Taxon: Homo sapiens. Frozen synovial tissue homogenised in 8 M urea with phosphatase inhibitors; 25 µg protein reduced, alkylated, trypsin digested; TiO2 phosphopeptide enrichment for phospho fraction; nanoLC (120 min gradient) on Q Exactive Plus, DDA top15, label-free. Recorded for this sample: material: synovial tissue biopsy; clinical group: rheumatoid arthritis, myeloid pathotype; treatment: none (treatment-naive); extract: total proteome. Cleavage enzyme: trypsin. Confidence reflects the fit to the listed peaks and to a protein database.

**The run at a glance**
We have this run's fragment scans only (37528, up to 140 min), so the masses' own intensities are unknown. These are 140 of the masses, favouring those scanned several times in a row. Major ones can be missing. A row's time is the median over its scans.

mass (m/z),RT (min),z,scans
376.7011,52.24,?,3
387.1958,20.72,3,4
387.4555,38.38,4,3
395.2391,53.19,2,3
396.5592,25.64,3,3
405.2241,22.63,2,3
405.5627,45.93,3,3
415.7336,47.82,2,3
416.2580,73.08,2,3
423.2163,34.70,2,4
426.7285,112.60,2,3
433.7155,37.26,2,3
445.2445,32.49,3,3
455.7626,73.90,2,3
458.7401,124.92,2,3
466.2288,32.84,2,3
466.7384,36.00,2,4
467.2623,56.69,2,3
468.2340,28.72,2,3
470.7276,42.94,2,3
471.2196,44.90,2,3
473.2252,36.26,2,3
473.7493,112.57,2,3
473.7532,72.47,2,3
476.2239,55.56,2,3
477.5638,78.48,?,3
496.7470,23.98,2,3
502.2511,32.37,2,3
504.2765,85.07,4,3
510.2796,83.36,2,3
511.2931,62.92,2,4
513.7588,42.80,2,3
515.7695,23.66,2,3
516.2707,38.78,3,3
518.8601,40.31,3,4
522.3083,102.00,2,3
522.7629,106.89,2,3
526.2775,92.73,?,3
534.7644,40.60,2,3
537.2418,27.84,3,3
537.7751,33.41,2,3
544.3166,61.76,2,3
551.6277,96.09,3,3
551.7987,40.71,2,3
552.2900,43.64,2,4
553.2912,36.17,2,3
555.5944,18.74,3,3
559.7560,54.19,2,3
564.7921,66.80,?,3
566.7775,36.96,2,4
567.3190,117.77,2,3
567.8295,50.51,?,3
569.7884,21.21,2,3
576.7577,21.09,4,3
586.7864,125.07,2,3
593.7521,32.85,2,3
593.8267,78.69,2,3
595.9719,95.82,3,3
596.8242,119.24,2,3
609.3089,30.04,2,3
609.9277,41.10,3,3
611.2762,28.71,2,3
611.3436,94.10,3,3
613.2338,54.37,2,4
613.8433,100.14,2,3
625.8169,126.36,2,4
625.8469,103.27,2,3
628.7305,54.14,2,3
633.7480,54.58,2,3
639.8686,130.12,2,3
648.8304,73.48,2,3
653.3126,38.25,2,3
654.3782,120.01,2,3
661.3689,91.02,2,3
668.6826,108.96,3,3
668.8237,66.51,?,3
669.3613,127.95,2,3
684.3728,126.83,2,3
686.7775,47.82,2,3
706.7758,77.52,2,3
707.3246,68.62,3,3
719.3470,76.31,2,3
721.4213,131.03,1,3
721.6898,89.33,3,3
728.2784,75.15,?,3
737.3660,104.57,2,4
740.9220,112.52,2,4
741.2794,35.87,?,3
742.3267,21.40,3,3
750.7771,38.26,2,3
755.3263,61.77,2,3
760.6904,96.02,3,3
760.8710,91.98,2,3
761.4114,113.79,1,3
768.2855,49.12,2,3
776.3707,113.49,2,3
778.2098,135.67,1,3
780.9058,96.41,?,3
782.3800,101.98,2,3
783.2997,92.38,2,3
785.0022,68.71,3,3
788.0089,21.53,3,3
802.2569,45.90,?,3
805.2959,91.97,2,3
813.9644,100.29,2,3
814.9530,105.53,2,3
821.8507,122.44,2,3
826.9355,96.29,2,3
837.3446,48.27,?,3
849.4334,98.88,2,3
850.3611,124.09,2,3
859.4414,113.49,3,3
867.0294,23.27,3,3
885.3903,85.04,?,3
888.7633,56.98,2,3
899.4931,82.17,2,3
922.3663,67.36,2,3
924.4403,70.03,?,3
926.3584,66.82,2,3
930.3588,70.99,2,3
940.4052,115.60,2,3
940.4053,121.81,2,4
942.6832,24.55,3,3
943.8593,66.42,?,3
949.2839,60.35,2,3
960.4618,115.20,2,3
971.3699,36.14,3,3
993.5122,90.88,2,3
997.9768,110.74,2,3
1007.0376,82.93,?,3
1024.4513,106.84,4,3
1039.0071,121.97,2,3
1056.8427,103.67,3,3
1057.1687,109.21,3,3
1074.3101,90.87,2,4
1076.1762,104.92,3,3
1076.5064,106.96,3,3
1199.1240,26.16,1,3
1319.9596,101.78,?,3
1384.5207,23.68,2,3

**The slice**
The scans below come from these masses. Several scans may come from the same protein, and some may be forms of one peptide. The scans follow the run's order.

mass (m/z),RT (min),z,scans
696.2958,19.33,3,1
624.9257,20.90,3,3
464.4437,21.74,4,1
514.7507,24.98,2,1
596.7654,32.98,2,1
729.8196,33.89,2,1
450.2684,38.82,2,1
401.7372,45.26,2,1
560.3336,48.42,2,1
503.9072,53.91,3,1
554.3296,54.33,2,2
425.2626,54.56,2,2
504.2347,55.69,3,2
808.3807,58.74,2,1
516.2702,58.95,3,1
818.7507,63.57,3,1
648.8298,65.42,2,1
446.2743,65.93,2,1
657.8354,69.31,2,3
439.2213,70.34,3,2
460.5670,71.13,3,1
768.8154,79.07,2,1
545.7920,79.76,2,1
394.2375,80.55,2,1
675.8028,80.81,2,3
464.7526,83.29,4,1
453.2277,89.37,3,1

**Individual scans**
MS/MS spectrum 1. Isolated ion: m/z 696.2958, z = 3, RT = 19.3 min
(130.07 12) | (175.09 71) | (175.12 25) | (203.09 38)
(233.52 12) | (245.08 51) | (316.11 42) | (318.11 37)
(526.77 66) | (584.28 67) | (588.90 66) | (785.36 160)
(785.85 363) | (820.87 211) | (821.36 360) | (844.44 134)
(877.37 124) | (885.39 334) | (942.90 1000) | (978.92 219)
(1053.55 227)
Plausible peptides: unassigned

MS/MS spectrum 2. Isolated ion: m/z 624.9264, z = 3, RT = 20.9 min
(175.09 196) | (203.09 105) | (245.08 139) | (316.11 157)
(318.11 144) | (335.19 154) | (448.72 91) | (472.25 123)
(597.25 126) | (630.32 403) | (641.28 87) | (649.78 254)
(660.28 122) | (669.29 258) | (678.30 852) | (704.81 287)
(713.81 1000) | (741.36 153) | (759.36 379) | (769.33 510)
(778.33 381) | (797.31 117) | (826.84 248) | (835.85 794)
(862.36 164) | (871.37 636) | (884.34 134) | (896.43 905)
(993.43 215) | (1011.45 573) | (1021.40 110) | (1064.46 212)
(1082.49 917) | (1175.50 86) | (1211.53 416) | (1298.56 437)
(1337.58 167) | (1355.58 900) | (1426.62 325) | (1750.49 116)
Plausible peptides:
* MADEAGSEADHEGTHSTK: 0.99
Protein: Fibrinogen alpha chain (FGA, P02671)
Interpreted peaks: a2+ 175.09 | b2+ 203.09 | int. DE 245.08 | int. ADE 316.11 | b3+ 318.11 | y3+ 335.19 | y8++ 448.72 | y4+ 472.25 | y6+ 630.32 | y12-NH3++ 641.28 | y12++ 649.78 | y13-H2O++ 669.29 | y13++ 678.30 | y14-H2O++ 704.81 | y14++ 713.81 | y7-H2O+ 741.36 | y7+ 759.36 | y15-H2O++ 769.33 | y15++ 778.33 | y16-H2O++ 826.84 | y16++ 835.85 | y17-H2O++ 862.36 | y17++ 871.37 | y8+ 896.43 | y9+ 1011.45 | y10+ 1082.49 | y11+ 1211.53 | y12+ 1298.56 | y13-H2O+ 1337.58 | y13+ 1355.58 | y14+ 1426.62

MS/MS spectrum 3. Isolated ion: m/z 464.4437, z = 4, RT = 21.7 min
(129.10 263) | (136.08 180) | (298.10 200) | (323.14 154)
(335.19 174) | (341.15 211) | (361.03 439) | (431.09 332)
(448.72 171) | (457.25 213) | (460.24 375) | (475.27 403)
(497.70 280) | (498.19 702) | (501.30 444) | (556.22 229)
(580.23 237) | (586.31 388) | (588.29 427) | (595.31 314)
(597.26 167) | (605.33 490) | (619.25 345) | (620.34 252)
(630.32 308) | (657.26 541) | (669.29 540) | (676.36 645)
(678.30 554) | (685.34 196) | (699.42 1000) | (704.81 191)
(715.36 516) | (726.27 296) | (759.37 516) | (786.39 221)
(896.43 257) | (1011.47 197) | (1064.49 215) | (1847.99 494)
Plausible peptides: unidentified

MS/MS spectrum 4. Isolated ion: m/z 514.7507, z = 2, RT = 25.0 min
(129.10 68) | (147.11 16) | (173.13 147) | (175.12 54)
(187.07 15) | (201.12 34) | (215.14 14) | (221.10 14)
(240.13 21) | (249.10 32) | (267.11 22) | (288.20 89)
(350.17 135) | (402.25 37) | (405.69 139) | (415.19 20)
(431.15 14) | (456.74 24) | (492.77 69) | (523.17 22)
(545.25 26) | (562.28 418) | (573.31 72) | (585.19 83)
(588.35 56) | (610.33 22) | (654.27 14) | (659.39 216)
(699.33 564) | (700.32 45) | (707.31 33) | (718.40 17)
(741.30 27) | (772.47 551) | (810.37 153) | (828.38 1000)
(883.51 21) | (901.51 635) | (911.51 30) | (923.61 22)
Plausible peptides:
* SIQ(deam)HC(cam)NIR: 0.99
Protein: Fibrillin-1 (FBN1, P35555)
Interpreted peaks: a2+ 173.13 | y1+ 175.12 | b2+ 201.12 | int. Q(deam)H 267.11 | y2+ 288.20 | y5++ 350.17 | y3+ 402.25 | y4-NH3+ 545.25 | y4+ 562.28 | y5+ 699.33 | b6+ 741.30 | y6+ 828.38

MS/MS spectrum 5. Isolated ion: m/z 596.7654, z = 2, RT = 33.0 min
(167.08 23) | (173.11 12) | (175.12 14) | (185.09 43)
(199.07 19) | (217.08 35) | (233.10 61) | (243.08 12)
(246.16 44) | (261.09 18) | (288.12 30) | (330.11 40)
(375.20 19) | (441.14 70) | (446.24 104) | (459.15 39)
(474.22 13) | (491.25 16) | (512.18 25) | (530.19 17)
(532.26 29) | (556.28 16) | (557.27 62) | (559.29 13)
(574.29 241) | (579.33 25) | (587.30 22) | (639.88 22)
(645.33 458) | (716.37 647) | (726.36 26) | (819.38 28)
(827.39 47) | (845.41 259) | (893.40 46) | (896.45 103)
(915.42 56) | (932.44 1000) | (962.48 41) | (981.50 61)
Plausible peptides:
* EMSEAAQAQ(deam)AR: 0.99
Protein: Cartilage intermediate layer protein 2 (CILP2, Q8IUL8)
Interpreted peaks: y1+ 175.12 | int. SE-H2O 199.07 | int. SE 217.08 | a2+ 233.10 | b2-H2O+ 243.08 | y2+ 246.16 | b2+ 261.09 | int. SEA 288.12 | b3-H2O+ 330.11 | y3+ 375.20 | y4+ 446.24 | b4-H2O+ 459.15 | b5-H2O+ 530.19 | y5-NH3+ 557.27 | y5+ 574.29 | y6+ 645.33 | y7+ 716.37 | y8-H2O+ 827.39 | y8+ 845.41 | y9-NH3+ 915.42 | y9+ 932.44

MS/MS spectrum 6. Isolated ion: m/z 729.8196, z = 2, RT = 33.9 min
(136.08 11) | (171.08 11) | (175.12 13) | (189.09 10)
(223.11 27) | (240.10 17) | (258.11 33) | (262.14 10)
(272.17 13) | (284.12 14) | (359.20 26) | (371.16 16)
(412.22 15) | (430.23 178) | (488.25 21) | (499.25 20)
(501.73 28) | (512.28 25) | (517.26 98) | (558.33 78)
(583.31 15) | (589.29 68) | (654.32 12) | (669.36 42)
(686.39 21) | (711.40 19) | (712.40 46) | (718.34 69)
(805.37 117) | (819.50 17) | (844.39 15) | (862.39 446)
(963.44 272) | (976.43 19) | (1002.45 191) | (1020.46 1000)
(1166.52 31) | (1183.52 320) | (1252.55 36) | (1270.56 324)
Plausible peptides:
* STSYGTGSETESPR: 0.99
Protein: Fibrinogen alpha chain (FGA, P02671)
Interpreted peaks: imm Y 136.08 | b2-H2O+ 171.08 | y1+ 175.12 | b2+ 189.09 | b3-H2O+ 258.11 | y2+ 272.17 | y3+ 359.20 | y4+ 488.25 | y10-H2O++ 501.73 | y5+ 589.29 | y6+ 718.34 | y7+ 805.37 | y8+ 862.39 | y9+ 963.44 | y10-H2O+ 1002.45 | y10+ 1020.46 | y11+ 1183.52 | y12-H2O+ 1252.55 | y12+ 1270.56

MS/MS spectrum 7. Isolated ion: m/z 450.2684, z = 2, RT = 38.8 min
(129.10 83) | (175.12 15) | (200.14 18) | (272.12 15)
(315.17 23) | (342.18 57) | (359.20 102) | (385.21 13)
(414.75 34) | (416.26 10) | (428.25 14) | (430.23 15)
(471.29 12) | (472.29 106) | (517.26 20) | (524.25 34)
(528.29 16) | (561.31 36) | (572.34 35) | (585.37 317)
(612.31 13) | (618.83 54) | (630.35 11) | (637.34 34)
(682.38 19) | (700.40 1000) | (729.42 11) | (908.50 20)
Plausible peptides:
* AKDLLPSR: 0.99
Protein: Fibrinogen alpha chain (FGA, P02671)
Interpreted peaks: y1+ 175.12 | b2+ 200.14 | b3+ 315.17 | y3-NH3+ 342.18 | y3+ 359.20 | y7++ 414.75 | b4+ 428.25 | y4+ 472.29 | y5+ 585.37 | y6-H2O+ 682.38 | y6+ 700.40

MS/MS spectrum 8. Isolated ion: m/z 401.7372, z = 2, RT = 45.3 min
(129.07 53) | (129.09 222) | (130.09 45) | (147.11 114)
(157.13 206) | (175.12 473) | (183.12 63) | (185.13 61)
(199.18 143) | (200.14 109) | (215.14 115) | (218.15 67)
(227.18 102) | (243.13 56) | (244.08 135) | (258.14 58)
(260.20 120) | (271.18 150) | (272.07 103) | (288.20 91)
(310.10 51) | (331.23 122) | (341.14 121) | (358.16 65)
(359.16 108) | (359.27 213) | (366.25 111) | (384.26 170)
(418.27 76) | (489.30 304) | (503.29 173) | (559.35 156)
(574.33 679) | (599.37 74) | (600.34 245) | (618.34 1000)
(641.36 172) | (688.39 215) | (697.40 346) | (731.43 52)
Plausible peptides:
* ALQ(deam)ASALK: 0.99
Protein: Fructose-bisphosphate aldolase A (ALDOA, P04075)
Interpreted peaks: y1-NH3+ 130.09 | y1+ 147.11 | a2+ 157.13 | b2+ 185.13 | y2+ 260.20 | y3+ 331.23 | int. Q(deam)ASA 359.16 | y4+ 418.27 | y5+ 489.30 | y6-H2O+ 600.34 | y6+ 618.34 | y7+ 731.43

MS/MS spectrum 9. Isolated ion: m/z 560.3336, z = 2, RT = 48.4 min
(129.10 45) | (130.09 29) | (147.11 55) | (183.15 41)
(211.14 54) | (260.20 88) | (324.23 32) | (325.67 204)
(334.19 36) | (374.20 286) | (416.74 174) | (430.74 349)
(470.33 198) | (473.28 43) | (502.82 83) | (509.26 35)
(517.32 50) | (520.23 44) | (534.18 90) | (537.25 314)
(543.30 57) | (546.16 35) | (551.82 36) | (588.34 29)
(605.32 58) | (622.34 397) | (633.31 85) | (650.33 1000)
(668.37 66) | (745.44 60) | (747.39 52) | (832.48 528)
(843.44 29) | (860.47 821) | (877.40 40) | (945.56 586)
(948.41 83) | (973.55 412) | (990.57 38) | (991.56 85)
Plausible peptides:
* DRQHLPLIK: 0.99
Protein: Fibrinogen alpha chain (FGA, P02671)
Interpreted peaks: y1-H2O+ 129.10 | y1-NH3+ 130.09 | y1+ 147.11 | int. LP-CO 183.15 | int. LP 211.14 | y2+ 260.20 | int. LPL 324.23 | b5++ 325.67 | b6++ 374.20 | b7++ 430.74 | y4+ 470.33 | y8++ 502.82 | a4+ 509.26 | b4-NH3+ 520.23 | b4+ 537.25 | parent-NH3++ 551.82 | a5+ 622.34 | b5-NH3+ 633.31 | b5+ 650.33 | b6+ 747.39 | a7+ 832.48 | b7-NH3+ 843.44 | b7+ 860.47 | a8+ 945.56 | b8+ 973.55

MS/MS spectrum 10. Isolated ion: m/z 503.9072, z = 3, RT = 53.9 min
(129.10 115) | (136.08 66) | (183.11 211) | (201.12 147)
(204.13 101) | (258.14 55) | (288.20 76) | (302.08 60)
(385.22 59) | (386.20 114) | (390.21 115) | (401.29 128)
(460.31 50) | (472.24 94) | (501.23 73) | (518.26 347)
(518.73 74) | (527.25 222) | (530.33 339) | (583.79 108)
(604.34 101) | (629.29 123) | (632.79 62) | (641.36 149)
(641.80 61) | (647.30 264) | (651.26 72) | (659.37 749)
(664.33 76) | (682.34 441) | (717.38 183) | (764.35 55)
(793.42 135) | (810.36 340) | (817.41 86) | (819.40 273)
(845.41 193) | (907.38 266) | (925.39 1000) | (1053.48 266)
Plausible peptides:
* EVDLKDYEDQQK: 0.99
Protein: Fibrinogen alpha chain (FGA, P02671)
Interpreted peaks: y1-H2O+ 129.10 | imm Y 136.08 | a2+ 201.12 | y2-NH3+ 258.14 | y3-H2O+ 385.22 | y3-NH3+ 386.20 | int. DLKD 472.24 | y4-NH3+ 501.23 | y4+ 518.26 | y8-NH3++ 518.73 | y8++ 527.25 | y9++ 583.79 | y5-H2O+ 629.29 | y10-NH3++ 632.79 | y5+ 647.30 | b6-H2O+ 682.34 | y6+ 810.36 | b7-H2O+ 845.41 | y7-H2O+ 907.38 | y7+ 925.39 | y8+ 1053.48

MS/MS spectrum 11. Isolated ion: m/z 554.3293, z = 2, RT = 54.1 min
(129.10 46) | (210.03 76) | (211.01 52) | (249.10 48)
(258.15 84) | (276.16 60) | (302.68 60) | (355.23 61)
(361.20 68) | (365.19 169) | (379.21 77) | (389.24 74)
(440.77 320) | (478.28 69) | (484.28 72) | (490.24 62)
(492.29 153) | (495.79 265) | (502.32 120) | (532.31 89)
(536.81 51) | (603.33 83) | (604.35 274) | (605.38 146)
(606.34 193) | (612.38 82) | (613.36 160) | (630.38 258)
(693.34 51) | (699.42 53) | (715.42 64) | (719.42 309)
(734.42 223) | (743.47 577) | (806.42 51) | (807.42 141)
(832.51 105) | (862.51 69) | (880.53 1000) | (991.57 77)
Plausible peptides:
* VQHIQLLQ(deam)K: 0.99
Protein: Fibrinogen alpha chain (FGA, P02671)
Interpreted peaks: y1-H2O+ 129.10 | y2-H2O+ 258.15 | y2+ 276.16 | int. IQL 355.23 | b3+ 365.19 | int. QHI 379.21 | y3+ 389.24 | y7++ 440.77 | b4+ 478.28 | int. QLLQ(deam) 484.28 | int. HIQL 492.29 | y4+ 502.32 | b5+ 606.34 | y5-NH3+ 613.36 | y5+ 630.38 | b6+ 719.42 | y6+ 743.47 | b7+ 832.51 | y7+ 880.53 | y8-NH3+ 991.57

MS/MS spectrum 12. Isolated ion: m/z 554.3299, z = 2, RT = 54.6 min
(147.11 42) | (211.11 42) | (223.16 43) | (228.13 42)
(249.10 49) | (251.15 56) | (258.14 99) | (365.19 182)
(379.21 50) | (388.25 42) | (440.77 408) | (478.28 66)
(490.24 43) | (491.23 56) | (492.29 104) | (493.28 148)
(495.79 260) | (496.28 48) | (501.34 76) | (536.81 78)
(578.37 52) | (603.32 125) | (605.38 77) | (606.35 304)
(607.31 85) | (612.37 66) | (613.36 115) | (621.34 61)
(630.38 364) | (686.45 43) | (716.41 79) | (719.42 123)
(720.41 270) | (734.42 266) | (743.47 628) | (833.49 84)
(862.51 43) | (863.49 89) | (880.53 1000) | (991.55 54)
The same precursor as scan 11. A modification may sit on another residue here, which would move the fragments between the two sites. Shared peaks include that scan's b3+, b4+, y5+, y6+, y7+ and y7++.
Plausible peptides:
* VQHIQ(deam)LLQK: 0.98
Protein: Fibrinogen alpha chain (FGA, P02671)
Interpreted peaks: y1+ 147.11 | b2-NH3+ 211.11 | int. HI-CO 223.16 | b2+ 228.13 | int. HI 251.15 | y2-NH3+ 258.14 | b3+ 365.19 | int. QHI 379.21 | y3+ 388.25 | y7++ 440.77 | b4+ 478.28 | int. HIQ(deam)L 493.28 | y8-NH3++ 496.28 | y4+ 501.34 | y5-NH3+ 613.36 | y5+ 630.38 | b6+ 720.41 | y6+ 743.47 | b7+ 833.49 | y7-NH3+ 863.49 | y7+ 880.53 | y8-NH3+ 991.55

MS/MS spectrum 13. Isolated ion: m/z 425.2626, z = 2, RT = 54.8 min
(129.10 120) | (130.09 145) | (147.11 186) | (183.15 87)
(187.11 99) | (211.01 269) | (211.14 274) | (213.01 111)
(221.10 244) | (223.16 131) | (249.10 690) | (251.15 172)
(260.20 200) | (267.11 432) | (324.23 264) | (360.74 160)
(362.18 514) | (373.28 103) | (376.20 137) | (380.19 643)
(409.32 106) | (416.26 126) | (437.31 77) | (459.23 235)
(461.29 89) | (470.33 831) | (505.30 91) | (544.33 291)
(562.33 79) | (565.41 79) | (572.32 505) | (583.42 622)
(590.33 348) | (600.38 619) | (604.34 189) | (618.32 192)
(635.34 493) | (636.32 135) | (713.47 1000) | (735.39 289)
Compared with scan 9, this peptide measures about 270.14 Da lighter. Recurring here: scan 9's y1+, y2+ and y4+. Shifted by that mass: that scan's b4+ to 267.11 (b2+ here), b5+ to 380.19 (b3+ here), b7+ to 590.33 (b5+ here).
Plausible peptides:
* Q(deam)HLPLIK: 0.99
Protein: Fibrinogen alpha chain (FGA, P02671)
Interpreted peaks: y1-H2O+ 129.10 | y1-NH3+ 130.09 | y1+ 147.11 | int. LP-CO 183.15 | int. LP 211.14 | int. HL-CO 223.16 | b2-H2O+ 249.10 | int. HL 251.15 | y2+ 260.20 | b2+ 267.11 | int. LPL 324.23 | y6++ 360.74 | b3-H2O+ 362.18 | y3+ 373.28 | b3+ 380.19 | parent-H2O++ 416.26 | int. LPLI 437.31 | b4-H2O+ 459.23 | int. HLPL 461.29 | y4+ 470.33 | a5+ 562.33 | b5-H2O+ 572.32 | y5+ 583.42 | b5+ 590.33

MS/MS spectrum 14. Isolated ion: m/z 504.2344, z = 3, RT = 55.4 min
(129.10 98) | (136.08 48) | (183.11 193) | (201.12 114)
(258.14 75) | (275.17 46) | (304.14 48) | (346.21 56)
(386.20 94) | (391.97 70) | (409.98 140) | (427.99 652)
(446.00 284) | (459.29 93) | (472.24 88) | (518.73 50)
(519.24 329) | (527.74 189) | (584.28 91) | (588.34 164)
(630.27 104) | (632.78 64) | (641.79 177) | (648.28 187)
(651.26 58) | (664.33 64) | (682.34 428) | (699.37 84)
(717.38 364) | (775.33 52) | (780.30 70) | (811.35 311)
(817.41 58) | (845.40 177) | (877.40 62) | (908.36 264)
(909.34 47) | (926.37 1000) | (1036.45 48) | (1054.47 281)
Against scan 10, the neutral mass is about 0.98 Da heavier. Shifted by that mass: scan 10's y4+ to 519.24, y5+ to 648.28, y6+ to 811.35, y7+ to 926.37, y8+ to 1054.47.
Plausible peptides:
* EVDLKDYEDQ(deam)QK: 0.90
* EVDLKDYEDQQ(deam)K: 0.05
These differ only in where the modification sits.
Protein: Fibrinogen alpha chain (FGA, P02671)
Interpreted peaks (top candidate): y1-H2O+ 129.10 | imm Y 136.08 | a2+ 201.12 | y2-NH3+ 258.14 | y2+ 275.17 | y3-H2O+ 386.20 | int. DLKD 472.24 | y8-H2O++ 518.73 | y4+ 519.24 | y8++ 527.74 | y9++ 584.28 | y5-H2O+ 630.27 | y10++ 641.79 | y5+ 648.28 | b6-H2O+ 682.34 | y6+ 811.35 | b7-H2O+ 845.40 | y7-H2O+ 908.36 | y7+ 926.37 | y8-H2O+ 1036.45 | y8+ 1054.47

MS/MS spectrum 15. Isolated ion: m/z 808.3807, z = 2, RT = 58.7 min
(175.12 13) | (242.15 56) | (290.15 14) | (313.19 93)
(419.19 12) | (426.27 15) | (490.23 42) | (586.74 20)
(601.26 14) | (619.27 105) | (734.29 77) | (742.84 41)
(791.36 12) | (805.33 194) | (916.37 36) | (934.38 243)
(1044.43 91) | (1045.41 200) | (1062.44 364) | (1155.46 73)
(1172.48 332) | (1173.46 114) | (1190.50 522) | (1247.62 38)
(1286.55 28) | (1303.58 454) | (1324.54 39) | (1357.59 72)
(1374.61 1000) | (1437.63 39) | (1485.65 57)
Plausible peptides:
* IQALQQQ(deam)ADEAEDR: 0.99
Protein: Tropomyosin alpha-4 chain (TPM4, P67936)
Interpreted peaks: y1+ 175.12 | b2+ 242.15 | y2+ 290.15 | b3+ 313.19 | y3+ 419.19 | b4+ 426.27 | y4+ 490.23 | y10-H2O++ 586.74 | y5-H2O+ 601.26 | y5+ 619.27 | y6+ 734.29 | y13-H2O++ 742.84 | y7+ 805.33 | y8-H2O+ 916.37 | y8+ 934.38 | y9-H2O+ 1044.43 | y9-NH3+ 1045.41 | y9+ 1062.44 | y10-H2O+ 1172.48 | y10-NH3+ 1173.46 | y10+ 1190.50 | y11-NH3+ 1286.55 | y11+ 1303.58 | y12-NH3+ 1357.59 | y12+ 1374.61 | y13-NH3+ 1485.65

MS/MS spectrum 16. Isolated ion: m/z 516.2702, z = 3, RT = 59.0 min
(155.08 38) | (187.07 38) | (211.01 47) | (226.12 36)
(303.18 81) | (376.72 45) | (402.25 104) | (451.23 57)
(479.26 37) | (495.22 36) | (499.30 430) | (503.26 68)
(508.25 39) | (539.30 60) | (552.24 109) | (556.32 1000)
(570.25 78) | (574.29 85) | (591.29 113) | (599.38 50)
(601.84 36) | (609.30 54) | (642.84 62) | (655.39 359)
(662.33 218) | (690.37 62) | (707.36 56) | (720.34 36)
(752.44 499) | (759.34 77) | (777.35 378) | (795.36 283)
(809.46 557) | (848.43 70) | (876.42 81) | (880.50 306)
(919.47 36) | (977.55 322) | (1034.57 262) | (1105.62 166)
Plausible peptides:
* GETGPAGPAGPVGPVGAR: 0.99
Protein: Collagen alpha-1(I) chain (COL1A1, P02452)
Interpreted peaks: int. GP 155.08 | b2+ 187.07 | int. GPA 226.12 | y3+ 303.18 | y8++ 376.72 | y4+ 402.25 | int. PAGPAG 451.23 | int. PAGPVG 479.26 | b6-H2O+ 495.22 | y5+ 499.30 | y6-NH3+ 539.30 | b7-H2O+ 552.24 | y6+ 556.32 | b7+ 570.25 | y14++ 601.84 | y7+ 655.39 | b9-H2O+ 720.34 | y8+ 752.44 | b10-H2O+ 777.35 | b10+ 795.36 | y9+ 809.46 | y10+ 880.50 | y11+ 977.55 | y12+ 1034.57 | y13+ 1105.62

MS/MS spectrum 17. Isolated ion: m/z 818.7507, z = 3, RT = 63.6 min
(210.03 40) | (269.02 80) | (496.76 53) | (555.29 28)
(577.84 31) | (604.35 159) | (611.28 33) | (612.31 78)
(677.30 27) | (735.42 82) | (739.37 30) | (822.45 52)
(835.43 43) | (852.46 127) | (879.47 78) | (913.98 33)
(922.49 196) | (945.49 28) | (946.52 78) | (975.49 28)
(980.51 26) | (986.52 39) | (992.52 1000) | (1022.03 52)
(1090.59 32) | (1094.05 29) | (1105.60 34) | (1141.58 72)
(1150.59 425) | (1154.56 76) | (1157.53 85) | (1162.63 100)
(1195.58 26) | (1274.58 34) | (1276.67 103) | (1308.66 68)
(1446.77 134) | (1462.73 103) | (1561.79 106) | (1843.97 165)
Plausible peptides:
* GPP(ox)GSAGAPGKDGLNGLP(ox)GPIGPP(ox)GP(ox)R: 0.35
* GPP(ox)GSAGAPGKDGLNGLP(ox)GPIGP(ox)P(ox)GPR: 0.35
These differ only in where the modification sits.
Protein: Collagen alpha-1(I) chain (COL1A1, P02452), if the peptide is right
Interpreted peaks (top candidate): y10++ 496.76 | y5+ 555.29 | b8+ 611.28 | y6+ 612.31 | y8+ 822.45 | y9+ 879.47 | y19-NH3++ 913.98 | y19++ 922.49 | y10-NH3+ 975.49 | y21++ 986.52 | y10+ 992.52 | y22++ 1022.03 | y24++ 1094.05 | y11+ 1105.60 | y25-H2O++ 1141.58 | y25++ 1150.59 | y12+ 1162.63 | y13+ 1276.67 | y15+ 1446.77 | b17+ 1462.73 | y16+ 1561.79 | y19+ 1843.97

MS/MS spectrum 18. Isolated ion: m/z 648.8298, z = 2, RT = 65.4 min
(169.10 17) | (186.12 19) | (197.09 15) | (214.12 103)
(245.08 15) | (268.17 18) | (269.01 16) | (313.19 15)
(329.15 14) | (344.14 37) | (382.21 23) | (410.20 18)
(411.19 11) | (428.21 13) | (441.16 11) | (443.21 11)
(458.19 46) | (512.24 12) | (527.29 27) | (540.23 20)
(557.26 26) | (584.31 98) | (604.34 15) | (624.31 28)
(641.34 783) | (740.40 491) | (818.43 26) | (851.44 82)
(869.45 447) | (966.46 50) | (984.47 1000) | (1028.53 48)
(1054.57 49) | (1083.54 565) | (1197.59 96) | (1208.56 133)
Plausible peptides:
* VNVDEVGGE(-h2o)ALGR: 0.85
Protein: Hemoglobin subunit beta (HBB, P68871) (or a close relative)
Interpreted peaks: a2+ 186.12 | b2-NH3+ 197.09 | b2+ 214.12 | int. DE 245.08 | b3+ 313.19 | int. NVD 329.15 | int. VDE 344.14 | b4-H2O+ 410.20 | b4-NH3+ 411.19 | b4+ 428.21 | int. VDEV 443.21 | int. NVDE 458.19 | y5+ 527.29 | b5-NH3+ 540.23 | b5+ 557.26 | y6+ 584.31 | y7-NH3+ 624.31 | y7+ 641.34 | y8+ 740.40 | y9-H2O+ 851.44 | y9+ 869.45 | y10-H2O+ 966.46 | y10+ 984.47 | y11+ 1083.54 | y12+ 1197.59

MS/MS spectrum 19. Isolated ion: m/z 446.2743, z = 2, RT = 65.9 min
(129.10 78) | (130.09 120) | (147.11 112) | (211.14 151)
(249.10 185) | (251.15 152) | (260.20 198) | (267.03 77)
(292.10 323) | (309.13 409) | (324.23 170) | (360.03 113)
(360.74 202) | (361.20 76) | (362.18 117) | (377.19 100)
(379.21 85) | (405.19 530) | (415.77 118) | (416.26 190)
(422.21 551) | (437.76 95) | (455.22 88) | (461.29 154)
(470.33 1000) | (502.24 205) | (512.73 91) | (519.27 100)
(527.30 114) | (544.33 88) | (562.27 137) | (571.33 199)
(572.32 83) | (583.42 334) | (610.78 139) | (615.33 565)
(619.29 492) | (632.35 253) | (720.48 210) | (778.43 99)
Compared with scan 13, this peptide measures about 42.02 Da heavier. Shared peaks include scan 13's y1+, y2+, y4+, y5+ and y6++. Moved by the same mass: that scan's b2+ to 309.13, b3+ to 422.21, b5+ to 632.35.
Plausible peptides:
* (carb)-QHLPLIK: 0.85
Protein: Fibrinogen alpha chain (FGA, P02671)
Interpreted peaks: y1-H2O+ 129.10 | y1-NH3+ 130.09 | y1+ 147.11 | int. LP 211.14 | int. HL 251.15 | y2+ 260.20 | b2-NH3+ 292.10 | b2+ 309.13 | int. LPL 324.23 | y6++ 360.74 | b3-NH3+ 405.19 | b3+ 422.21 | parent-NH3++ 437.76 | int. HLPL 461.29 | y4+ 470.33 | b4-NH3+ 502.24 | b4+ 519.27 | y5+ 583.42 | b5-NH3+ 615.33 | b5+ 632.35 | y6+ 720.48

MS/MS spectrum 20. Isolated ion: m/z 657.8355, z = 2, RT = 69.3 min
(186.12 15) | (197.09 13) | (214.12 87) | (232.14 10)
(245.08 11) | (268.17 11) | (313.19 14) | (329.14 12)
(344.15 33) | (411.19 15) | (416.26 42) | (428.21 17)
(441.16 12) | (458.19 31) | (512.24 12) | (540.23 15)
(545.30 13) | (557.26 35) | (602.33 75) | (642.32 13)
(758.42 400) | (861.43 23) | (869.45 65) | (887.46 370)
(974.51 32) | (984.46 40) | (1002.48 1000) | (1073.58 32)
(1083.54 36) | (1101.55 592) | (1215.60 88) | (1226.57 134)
Against scan 18, the neutral mass is about 18.01 Da heavier. Recurring here: scan 18's b2+, b3+, b4+ and b5+. Moved by the same mass: that scan's y5+ to 545.30, y6+ to 602.33, y8+ to 758.42, y9+ to 887.46, y10+ to 1002.48.
Plausible peptides:
* VNVDEVGGEALGR: 0.99
Protein: Hemoglobin subunit beta (HBB, P68871) (or a close relative)
Interpreted peaks: a2+ 186.12 | b2-NH3+ 197.09 | b2+ 214.12 | y2+ 232.14 | int. DE 245.08 | b3+ 313.19 | int. NVD 329.14 | int. VDE 344.15 | b4-NH3+ 411.19 | y4+ 416.26 | b4+ 428.21 | int. NVDE 458.19 | b5-NH3+ 540.23 | y5+ 545.30 | b5+ 557.26 | y6+ 602.33 | y7-NH3+ 642.32 | y8+ 758.42 | y9-H2O+ 869.45 | y9+ 887.46 | y10+ 1002.48 | b11+ 1083.54 | y11+ 1101.55 | y12+ 1215.60

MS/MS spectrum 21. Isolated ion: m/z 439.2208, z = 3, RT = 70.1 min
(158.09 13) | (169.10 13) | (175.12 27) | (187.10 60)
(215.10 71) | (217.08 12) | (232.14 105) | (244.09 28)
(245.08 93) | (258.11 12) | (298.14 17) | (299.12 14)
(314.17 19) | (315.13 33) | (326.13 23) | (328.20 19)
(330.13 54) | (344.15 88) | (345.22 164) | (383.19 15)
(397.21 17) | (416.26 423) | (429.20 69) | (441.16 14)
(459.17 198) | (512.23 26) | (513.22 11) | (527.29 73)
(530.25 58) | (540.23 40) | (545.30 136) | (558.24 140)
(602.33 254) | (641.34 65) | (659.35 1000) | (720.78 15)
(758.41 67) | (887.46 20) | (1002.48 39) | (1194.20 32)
Against scan 20, the neutral mass is about 0.98 Da heavier. Shared peaks include that scan's y2+, y4+, y5+, y6+, y8+, y9+ and y10+. Moved by the same mass: scan 20's b2+ to 215.10, b3+ to 314.17, b4+ to 429.20, b5+ to 558.24.
Plausible peptides:
* VN(deam)VDEVGGEALGR: 0.98
Protein: Hemoglobin subunit beta (HBB, P68871) (or a close relative)
Interpreted peaks: y1-NH3+ 158.09 | y1+ 175.12 | b2+ 215.10 | int. DE-CO 217.08 | y2+ 232.14 | int. GGE 244.09 | int. DE 245.08 | int. GEA 258.11 | b3+ 314.17 | int. GGEA 315.13 | int. VDE-H2O 326.13 | y3-NH3+ 328.20 | int. N(deam)VD 330.13 | int. VDE 344.15 | y3+ 345.22 | y4+ 416.26 | b4+ 429.20 | int. N(deam)VDE 459.17 | y5-H2O+ 527.29 | a5+ 530.25 | b5-H2O+ 540.23 | y5+ 545.30 | b5+ 558.24 | y6+ 602.33 | y7-H2O+ 641.34 | y7+ 659.35 | y8+ 758.41 | y9+ 887.46 | y10+ 1002.48

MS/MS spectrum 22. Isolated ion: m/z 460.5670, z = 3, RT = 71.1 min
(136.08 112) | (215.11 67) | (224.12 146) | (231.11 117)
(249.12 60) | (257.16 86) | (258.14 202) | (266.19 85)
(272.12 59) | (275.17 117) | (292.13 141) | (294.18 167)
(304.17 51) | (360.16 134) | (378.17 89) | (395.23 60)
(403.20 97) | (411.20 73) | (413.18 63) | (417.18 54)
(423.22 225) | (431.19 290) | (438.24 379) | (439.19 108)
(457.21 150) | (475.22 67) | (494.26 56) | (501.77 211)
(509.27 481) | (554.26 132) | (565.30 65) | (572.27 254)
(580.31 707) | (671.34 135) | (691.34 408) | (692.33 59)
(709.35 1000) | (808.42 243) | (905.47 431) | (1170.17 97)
Plausible peptides:
* EFTPPVQ(deam)AAYQK: 0.99
Protein: Hemoglobin subunit beta (HBB, P68871) (or a close relative)
Interpreted peaks: imm Y 136.08 | a2+ 249.12 | y2-H2O+ 257.16 | y2-NH3+ 258.14 | int. Q(deam)AA 272.12 | y2+ 275.17 | int. YQ 292.13 | int. PPV 294.18 | b3-H2O+ 360.16 | b3+ 378.17 | int. TPPV 395.23 | int. PPVQ(deam) 423.22 | y3+ 438.24 | b4-H2O+ 457.21 | b4+ 475.22 | int. PPVQ(deam)A 494.26 | y9++ 501.77 | y4+ 509.27 | b5-H2O+ 554.26 | int. PPVQ(deam)AA 565.30 | b5+ 572.27 | y5+ 580.31 | b6+ 671.34 | y6+ 709.35 | y7+ 808.42 | y8+ 905.47

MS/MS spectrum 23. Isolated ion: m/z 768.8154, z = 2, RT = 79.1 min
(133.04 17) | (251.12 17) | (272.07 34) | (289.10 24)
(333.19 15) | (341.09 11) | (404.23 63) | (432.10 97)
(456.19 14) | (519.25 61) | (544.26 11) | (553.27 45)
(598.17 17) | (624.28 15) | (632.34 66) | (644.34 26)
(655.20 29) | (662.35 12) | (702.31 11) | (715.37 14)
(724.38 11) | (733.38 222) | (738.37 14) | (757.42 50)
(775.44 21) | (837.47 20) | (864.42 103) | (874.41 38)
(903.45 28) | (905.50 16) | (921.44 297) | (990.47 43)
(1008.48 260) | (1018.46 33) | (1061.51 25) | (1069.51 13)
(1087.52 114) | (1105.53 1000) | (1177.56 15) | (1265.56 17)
Plausible peptides:
* C(cam)Q(-nh3)C(cam)PSGMTLDATGR: 0.90
Protein: Fibrillin-1 (FBN1, P35555)
Interpreted peaks: a1+ 133.04 | b2+ 272.07 | y3+ 333.19 | y4+ 404.23 | b3+ 432.10 | y5+ 519.25 | y11-H2O++ 544.26 | y11++ 553.27 | b5-H2O+ 598.17 | y12-H2O++ 624.28 | y6+ 632.34 | b6-H2O+ 655.20 | y7-H2O+ 715.37 | y7+ 733.38 | y8+ 864.42 | y9+ 921.44 | y10-H2O+ 990.47 | y10+ 1008.48 | y11-H2O+ 1087.52 | y11+ 1105.53 | y12+ 1265.56

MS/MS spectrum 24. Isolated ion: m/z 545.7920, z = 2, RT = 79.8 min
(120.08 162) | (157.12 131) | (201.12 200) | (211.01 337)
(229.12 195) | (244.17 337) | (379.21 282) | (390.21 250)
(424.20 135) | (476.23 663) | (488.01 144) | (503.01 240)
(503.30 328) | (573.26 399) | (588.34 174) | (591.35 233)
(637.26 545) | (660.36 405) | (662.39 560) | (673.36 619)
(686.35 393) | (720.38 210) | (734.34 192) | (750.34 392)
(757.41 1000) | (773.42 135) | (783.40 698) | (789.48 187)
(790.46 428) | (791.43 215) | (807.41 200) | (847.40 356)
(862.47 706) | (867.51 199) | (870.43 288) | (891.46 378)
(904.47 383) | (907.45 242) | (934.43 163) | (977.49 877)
Plausible peptides:
* LDAQ(deam)ASFLPK: 0.98
Protein: Inter-alpha-trypsin inhibitor heavy chain H1 (ITIH1, P19827)
Interpreted peaks: imm F 120.08 | a2+ 201.12 | b2+ 229.12 | y2+ 244.17 | y5+ 591.35 | y6+ 662.39 | b7+ 734.34 | y7-H2O+ 773.42 | y7+ 791.43 | y8+ 862.47 | y9+ 977.49

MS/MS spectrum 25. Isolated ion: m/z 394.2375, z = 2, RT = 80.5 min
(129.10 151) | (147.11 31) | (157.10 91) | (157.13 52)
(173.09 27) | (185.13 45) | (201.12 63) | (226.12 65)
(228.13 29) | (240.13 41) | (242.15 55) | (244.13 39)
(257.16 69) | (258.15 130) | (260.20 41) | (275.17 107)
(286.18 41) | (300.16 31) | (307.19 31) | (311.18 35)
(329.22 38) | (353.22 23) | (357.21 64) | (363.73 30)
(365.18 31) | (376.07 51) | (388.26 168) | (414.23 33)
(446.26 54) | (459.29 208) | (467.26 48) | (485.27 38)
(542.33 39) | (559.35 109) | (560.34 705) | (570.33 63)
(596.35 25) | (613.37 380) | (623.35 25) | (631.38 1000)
Plausible peptides:
* (carb)-LATALQK: 0.85
Protein: Tropomyosin alpha-4 chain (TPM4, P67936) (or a close relative)
Interpreted peaks: a1+ 129.10 | y1+ 147.11 | b1+ 157.10 | int. AL-CO 157.13 | int. AT 173.09 | int. AL 185.13 | int. ATA-H2O 226.12 | b2+ 228.13 | int. LQ 242.15 | int. ATA 244.13 | y2-H2O+ 257.16 | y2-NH3+ 258.15 | y2+ 275.17 | int. TAL 286.18 | y6-H2O++ 307.19 | int. ATAL 357.21 | y3+ 388.26 | int. TALQ 414.23 | y4+ 459.29 | y5-H2O+ 542.33 | y5+ 560.34 | y6-H2O+ 613.37 | b6-H2O+ 623.35 | y6+ 631.38

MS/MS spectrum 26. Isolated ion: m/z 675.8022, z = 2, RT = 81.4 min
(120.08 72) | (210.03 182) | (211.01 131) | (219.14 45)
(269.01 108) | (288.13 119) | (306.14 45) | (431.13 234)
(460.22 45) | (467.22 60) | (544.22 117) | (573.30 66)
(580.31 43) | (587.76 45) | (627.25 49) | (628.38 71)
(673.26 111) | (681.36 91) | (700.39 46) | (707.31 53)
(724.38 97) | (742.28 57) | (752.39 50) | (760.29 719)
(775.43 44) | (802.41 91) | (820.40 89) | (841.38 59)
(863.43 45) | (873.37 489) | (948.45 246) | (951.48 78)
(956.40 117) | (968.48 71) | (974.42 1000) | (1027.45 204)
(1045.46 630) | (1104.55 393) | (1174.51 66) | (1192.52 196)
Plausible peptides:
* GTFATLSELHC(cam)D: 0.99
Protein: Hemoglobin subunit beta (HBB, P68871) (or a close relative)
Interpreted peaks: imm F 120.08 | b3-H2O+ 288.13 | b3+ 306.14 | y3+ 431.13 | b5-H2O+ 460.22 | int. SELH 467.22 | y4+ 544.22 | b6-H2O+ 573.30 | y10-H2O++ 587.76 | y5+ 673.26 | y6-H2O+ 742.28 | y6+ 760.29 | y7+ 873.37 | y8+ 974.42 | y9-H2O+ 1027.45 | y9+ 1045.46 | y10-H2O+ 1174.51 | y10+ 1192.52

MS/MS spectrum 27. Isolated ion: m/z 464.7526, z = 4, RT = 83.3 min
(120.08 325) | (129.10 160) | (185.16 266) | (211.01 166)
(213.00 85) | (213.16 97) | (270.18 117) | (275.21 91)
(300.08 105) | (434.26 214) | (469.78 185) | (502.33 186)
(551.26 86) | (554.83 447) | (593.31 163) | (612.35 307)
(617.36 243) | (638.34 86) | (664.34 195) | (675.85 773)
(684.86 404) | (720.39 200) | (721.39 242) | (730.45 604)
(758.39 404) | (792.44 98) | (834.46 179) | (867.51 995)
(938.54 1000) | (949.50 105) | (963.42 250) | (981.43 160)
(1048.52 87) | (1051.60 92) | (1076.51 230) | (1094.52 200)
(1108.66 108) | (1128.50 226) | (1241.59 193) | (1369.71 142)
Plausible peptides:
* QIVLTQSPAIMSASPGQK: 0.35
Interpreted peaks: y1-H2O+ 129.10 | y15++ 758.39 | b8+ 867.51 | b9+ 938.54 | b10+ 1051.60

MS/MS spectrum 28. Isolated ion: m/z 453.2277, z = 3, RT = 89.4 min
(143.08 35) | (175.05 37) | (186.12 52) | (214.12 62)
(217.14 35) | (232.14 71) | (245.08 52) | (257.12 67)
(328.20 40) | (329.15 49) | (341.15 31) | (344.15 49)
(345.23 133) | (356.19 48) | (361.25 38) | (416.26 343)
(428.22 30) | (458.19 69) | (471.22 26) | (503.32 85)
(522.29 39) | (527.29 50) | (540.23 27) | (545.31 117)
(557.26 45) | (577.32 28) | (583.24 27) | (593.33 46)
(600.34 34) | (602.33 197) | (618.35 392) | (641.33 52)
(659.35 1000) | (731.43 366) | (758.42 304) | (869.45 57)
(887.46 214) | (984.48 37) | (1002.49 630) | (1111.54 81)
Relative to scan 20, the neutral mass is about 43.00 Da heavier. Recurring here: that scan's y2+, y4+, y5+, y6+, y8+, y9+ and y10+. Moved by the same mass: scan 20's b2+ to 257.12, b3+ to 356.19, b4+ to 471.22.
Plausible peptides:
* (carb)-VNVDEVGGEALGR: 0.85
Protein: Hemoglobin subunit beta (HBB, P68871) (or a close relative)
Interpreted peaks: b1+ 143.08 | int. NV-CO 186.12 | int. NV 214.12 | y2+ 232.14 | int. DE 245.08 | b2+ 257.12 | a3+ 328.20 | int. NVD 329.15 | int. VDE 344.15 | y3+ 345.23 | b3+ 356.19 | y4+ 416.26 | int. NVDE 458.19 | b4+ 471.22 | y5-H2O+ 527.29 | y5+ 545.31 | b5-NH3+ 583.24 | y6+ 602.33 | y7-H2O+ 641.33 | y7+ 659.35 | y8+ 758.42 | y9-H2O+ 869.45 | y9+ 887.46 | y10-H2O+ 984.48 | y10+ 1002.49

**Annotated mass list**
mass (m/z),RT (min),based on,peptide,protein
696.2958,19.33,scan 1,no label,-
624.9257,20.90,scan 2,MADEAGSEADHEGTHSTK,FGA
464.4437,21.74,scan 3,no label,-
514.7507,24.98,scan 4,SIQ(deam)HC(cam)NIR,FBN1
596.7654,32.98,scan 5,EMSEAAQAQ(deam)AR,CILP2
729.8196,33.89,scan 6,STSYGTGSETESPR,FGA
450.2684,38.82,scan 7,AKDLLPSR,FGA
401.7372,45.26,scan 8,ALQ(deam)ASALK,ALDOA
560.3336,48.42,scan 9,DRQHLPLIK,FGA
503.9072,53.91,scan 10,EVDLKDYEDQQK,FGA
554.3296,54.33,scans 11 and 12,VQHIQLLQ(deam)K,FGA
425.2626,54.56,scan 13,Q(deam)HLPLIK,FGA
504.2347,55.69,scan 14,EVDLKDYEDQ(deam)QK (site uncertain),FGA
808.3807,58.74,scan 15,IQALQQQ(deam)ADEAEDR,TPM4
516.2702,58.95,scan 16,GETGPAGPAGPVGPVGAR,COL1A1
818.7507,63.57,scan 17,GPP(ox)GSAGAPGKDGLNGLP(ox)GPIGPP(ox)GP(ox)R (only a guess),"COL1A1, if the peptide is right"
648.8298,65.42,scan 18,VNVDEVGGE(-h2o)ALGR,HBB (or a close relative)
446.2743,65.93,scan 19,(carb)-QHLPLIK,FGA
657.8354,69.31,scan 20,VNVDEVGGEALGR,HBB (or a close relative)
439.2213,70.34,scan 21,VN(deam)VDEVGGEALGR,HBB (or a close relative)
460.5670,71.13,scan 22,EFTPPVQ(deam)AAYQK,HBB (or a close relative)
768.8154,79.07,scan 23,C(cam)Q(-nh3)C(cam)PSGMTLDATGR,FBN1
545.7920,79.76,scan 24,LDAQ(deam)ASFLPK,ITIH1
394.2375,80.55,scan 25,(carb)-LATALQK,TPM4 (or a close relative)
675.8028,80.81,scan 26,GTFATLSELHC(cam)D,HBB (or a close relative)
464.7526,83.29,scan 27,QIVLTQSPAIMSASPGQK (only a guess),-
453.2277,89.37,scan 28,(carb)-VNVDEVGGEALGR,HBB (or a close relative)

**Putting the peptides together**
- Scans 2, 6, 7, 9, 10, 11, 12, 13, 14 and 19: 7 peptides of Fibrinogen alpha chain (FGA, P02671). These scans cover residues 149-157, 191-202, 209-225, 274-287 and 603-620 of its 866 residues.
- Scans 4 and 23: 2 peptides of Fibrillin-1 (FBN1, P35555). These scans cover residues 115-122 and 935-948 of its 2871 residues.
- Scans 15 and 25: 2 peptides of Tropomyosin alpha-4 chain (TPM4, P67936). These scans cover residues 14-27 and 70-76 of its 248 residues. 1 of the peptides could also come from a close relative.
- Scans 18, 20, 21, 22, 26 and 28: 3 peptides of Hemoglobin subunit beta (HBB, P68871). These scans cover residues 19-31, 84-95 and 122-133 of its 147 residues.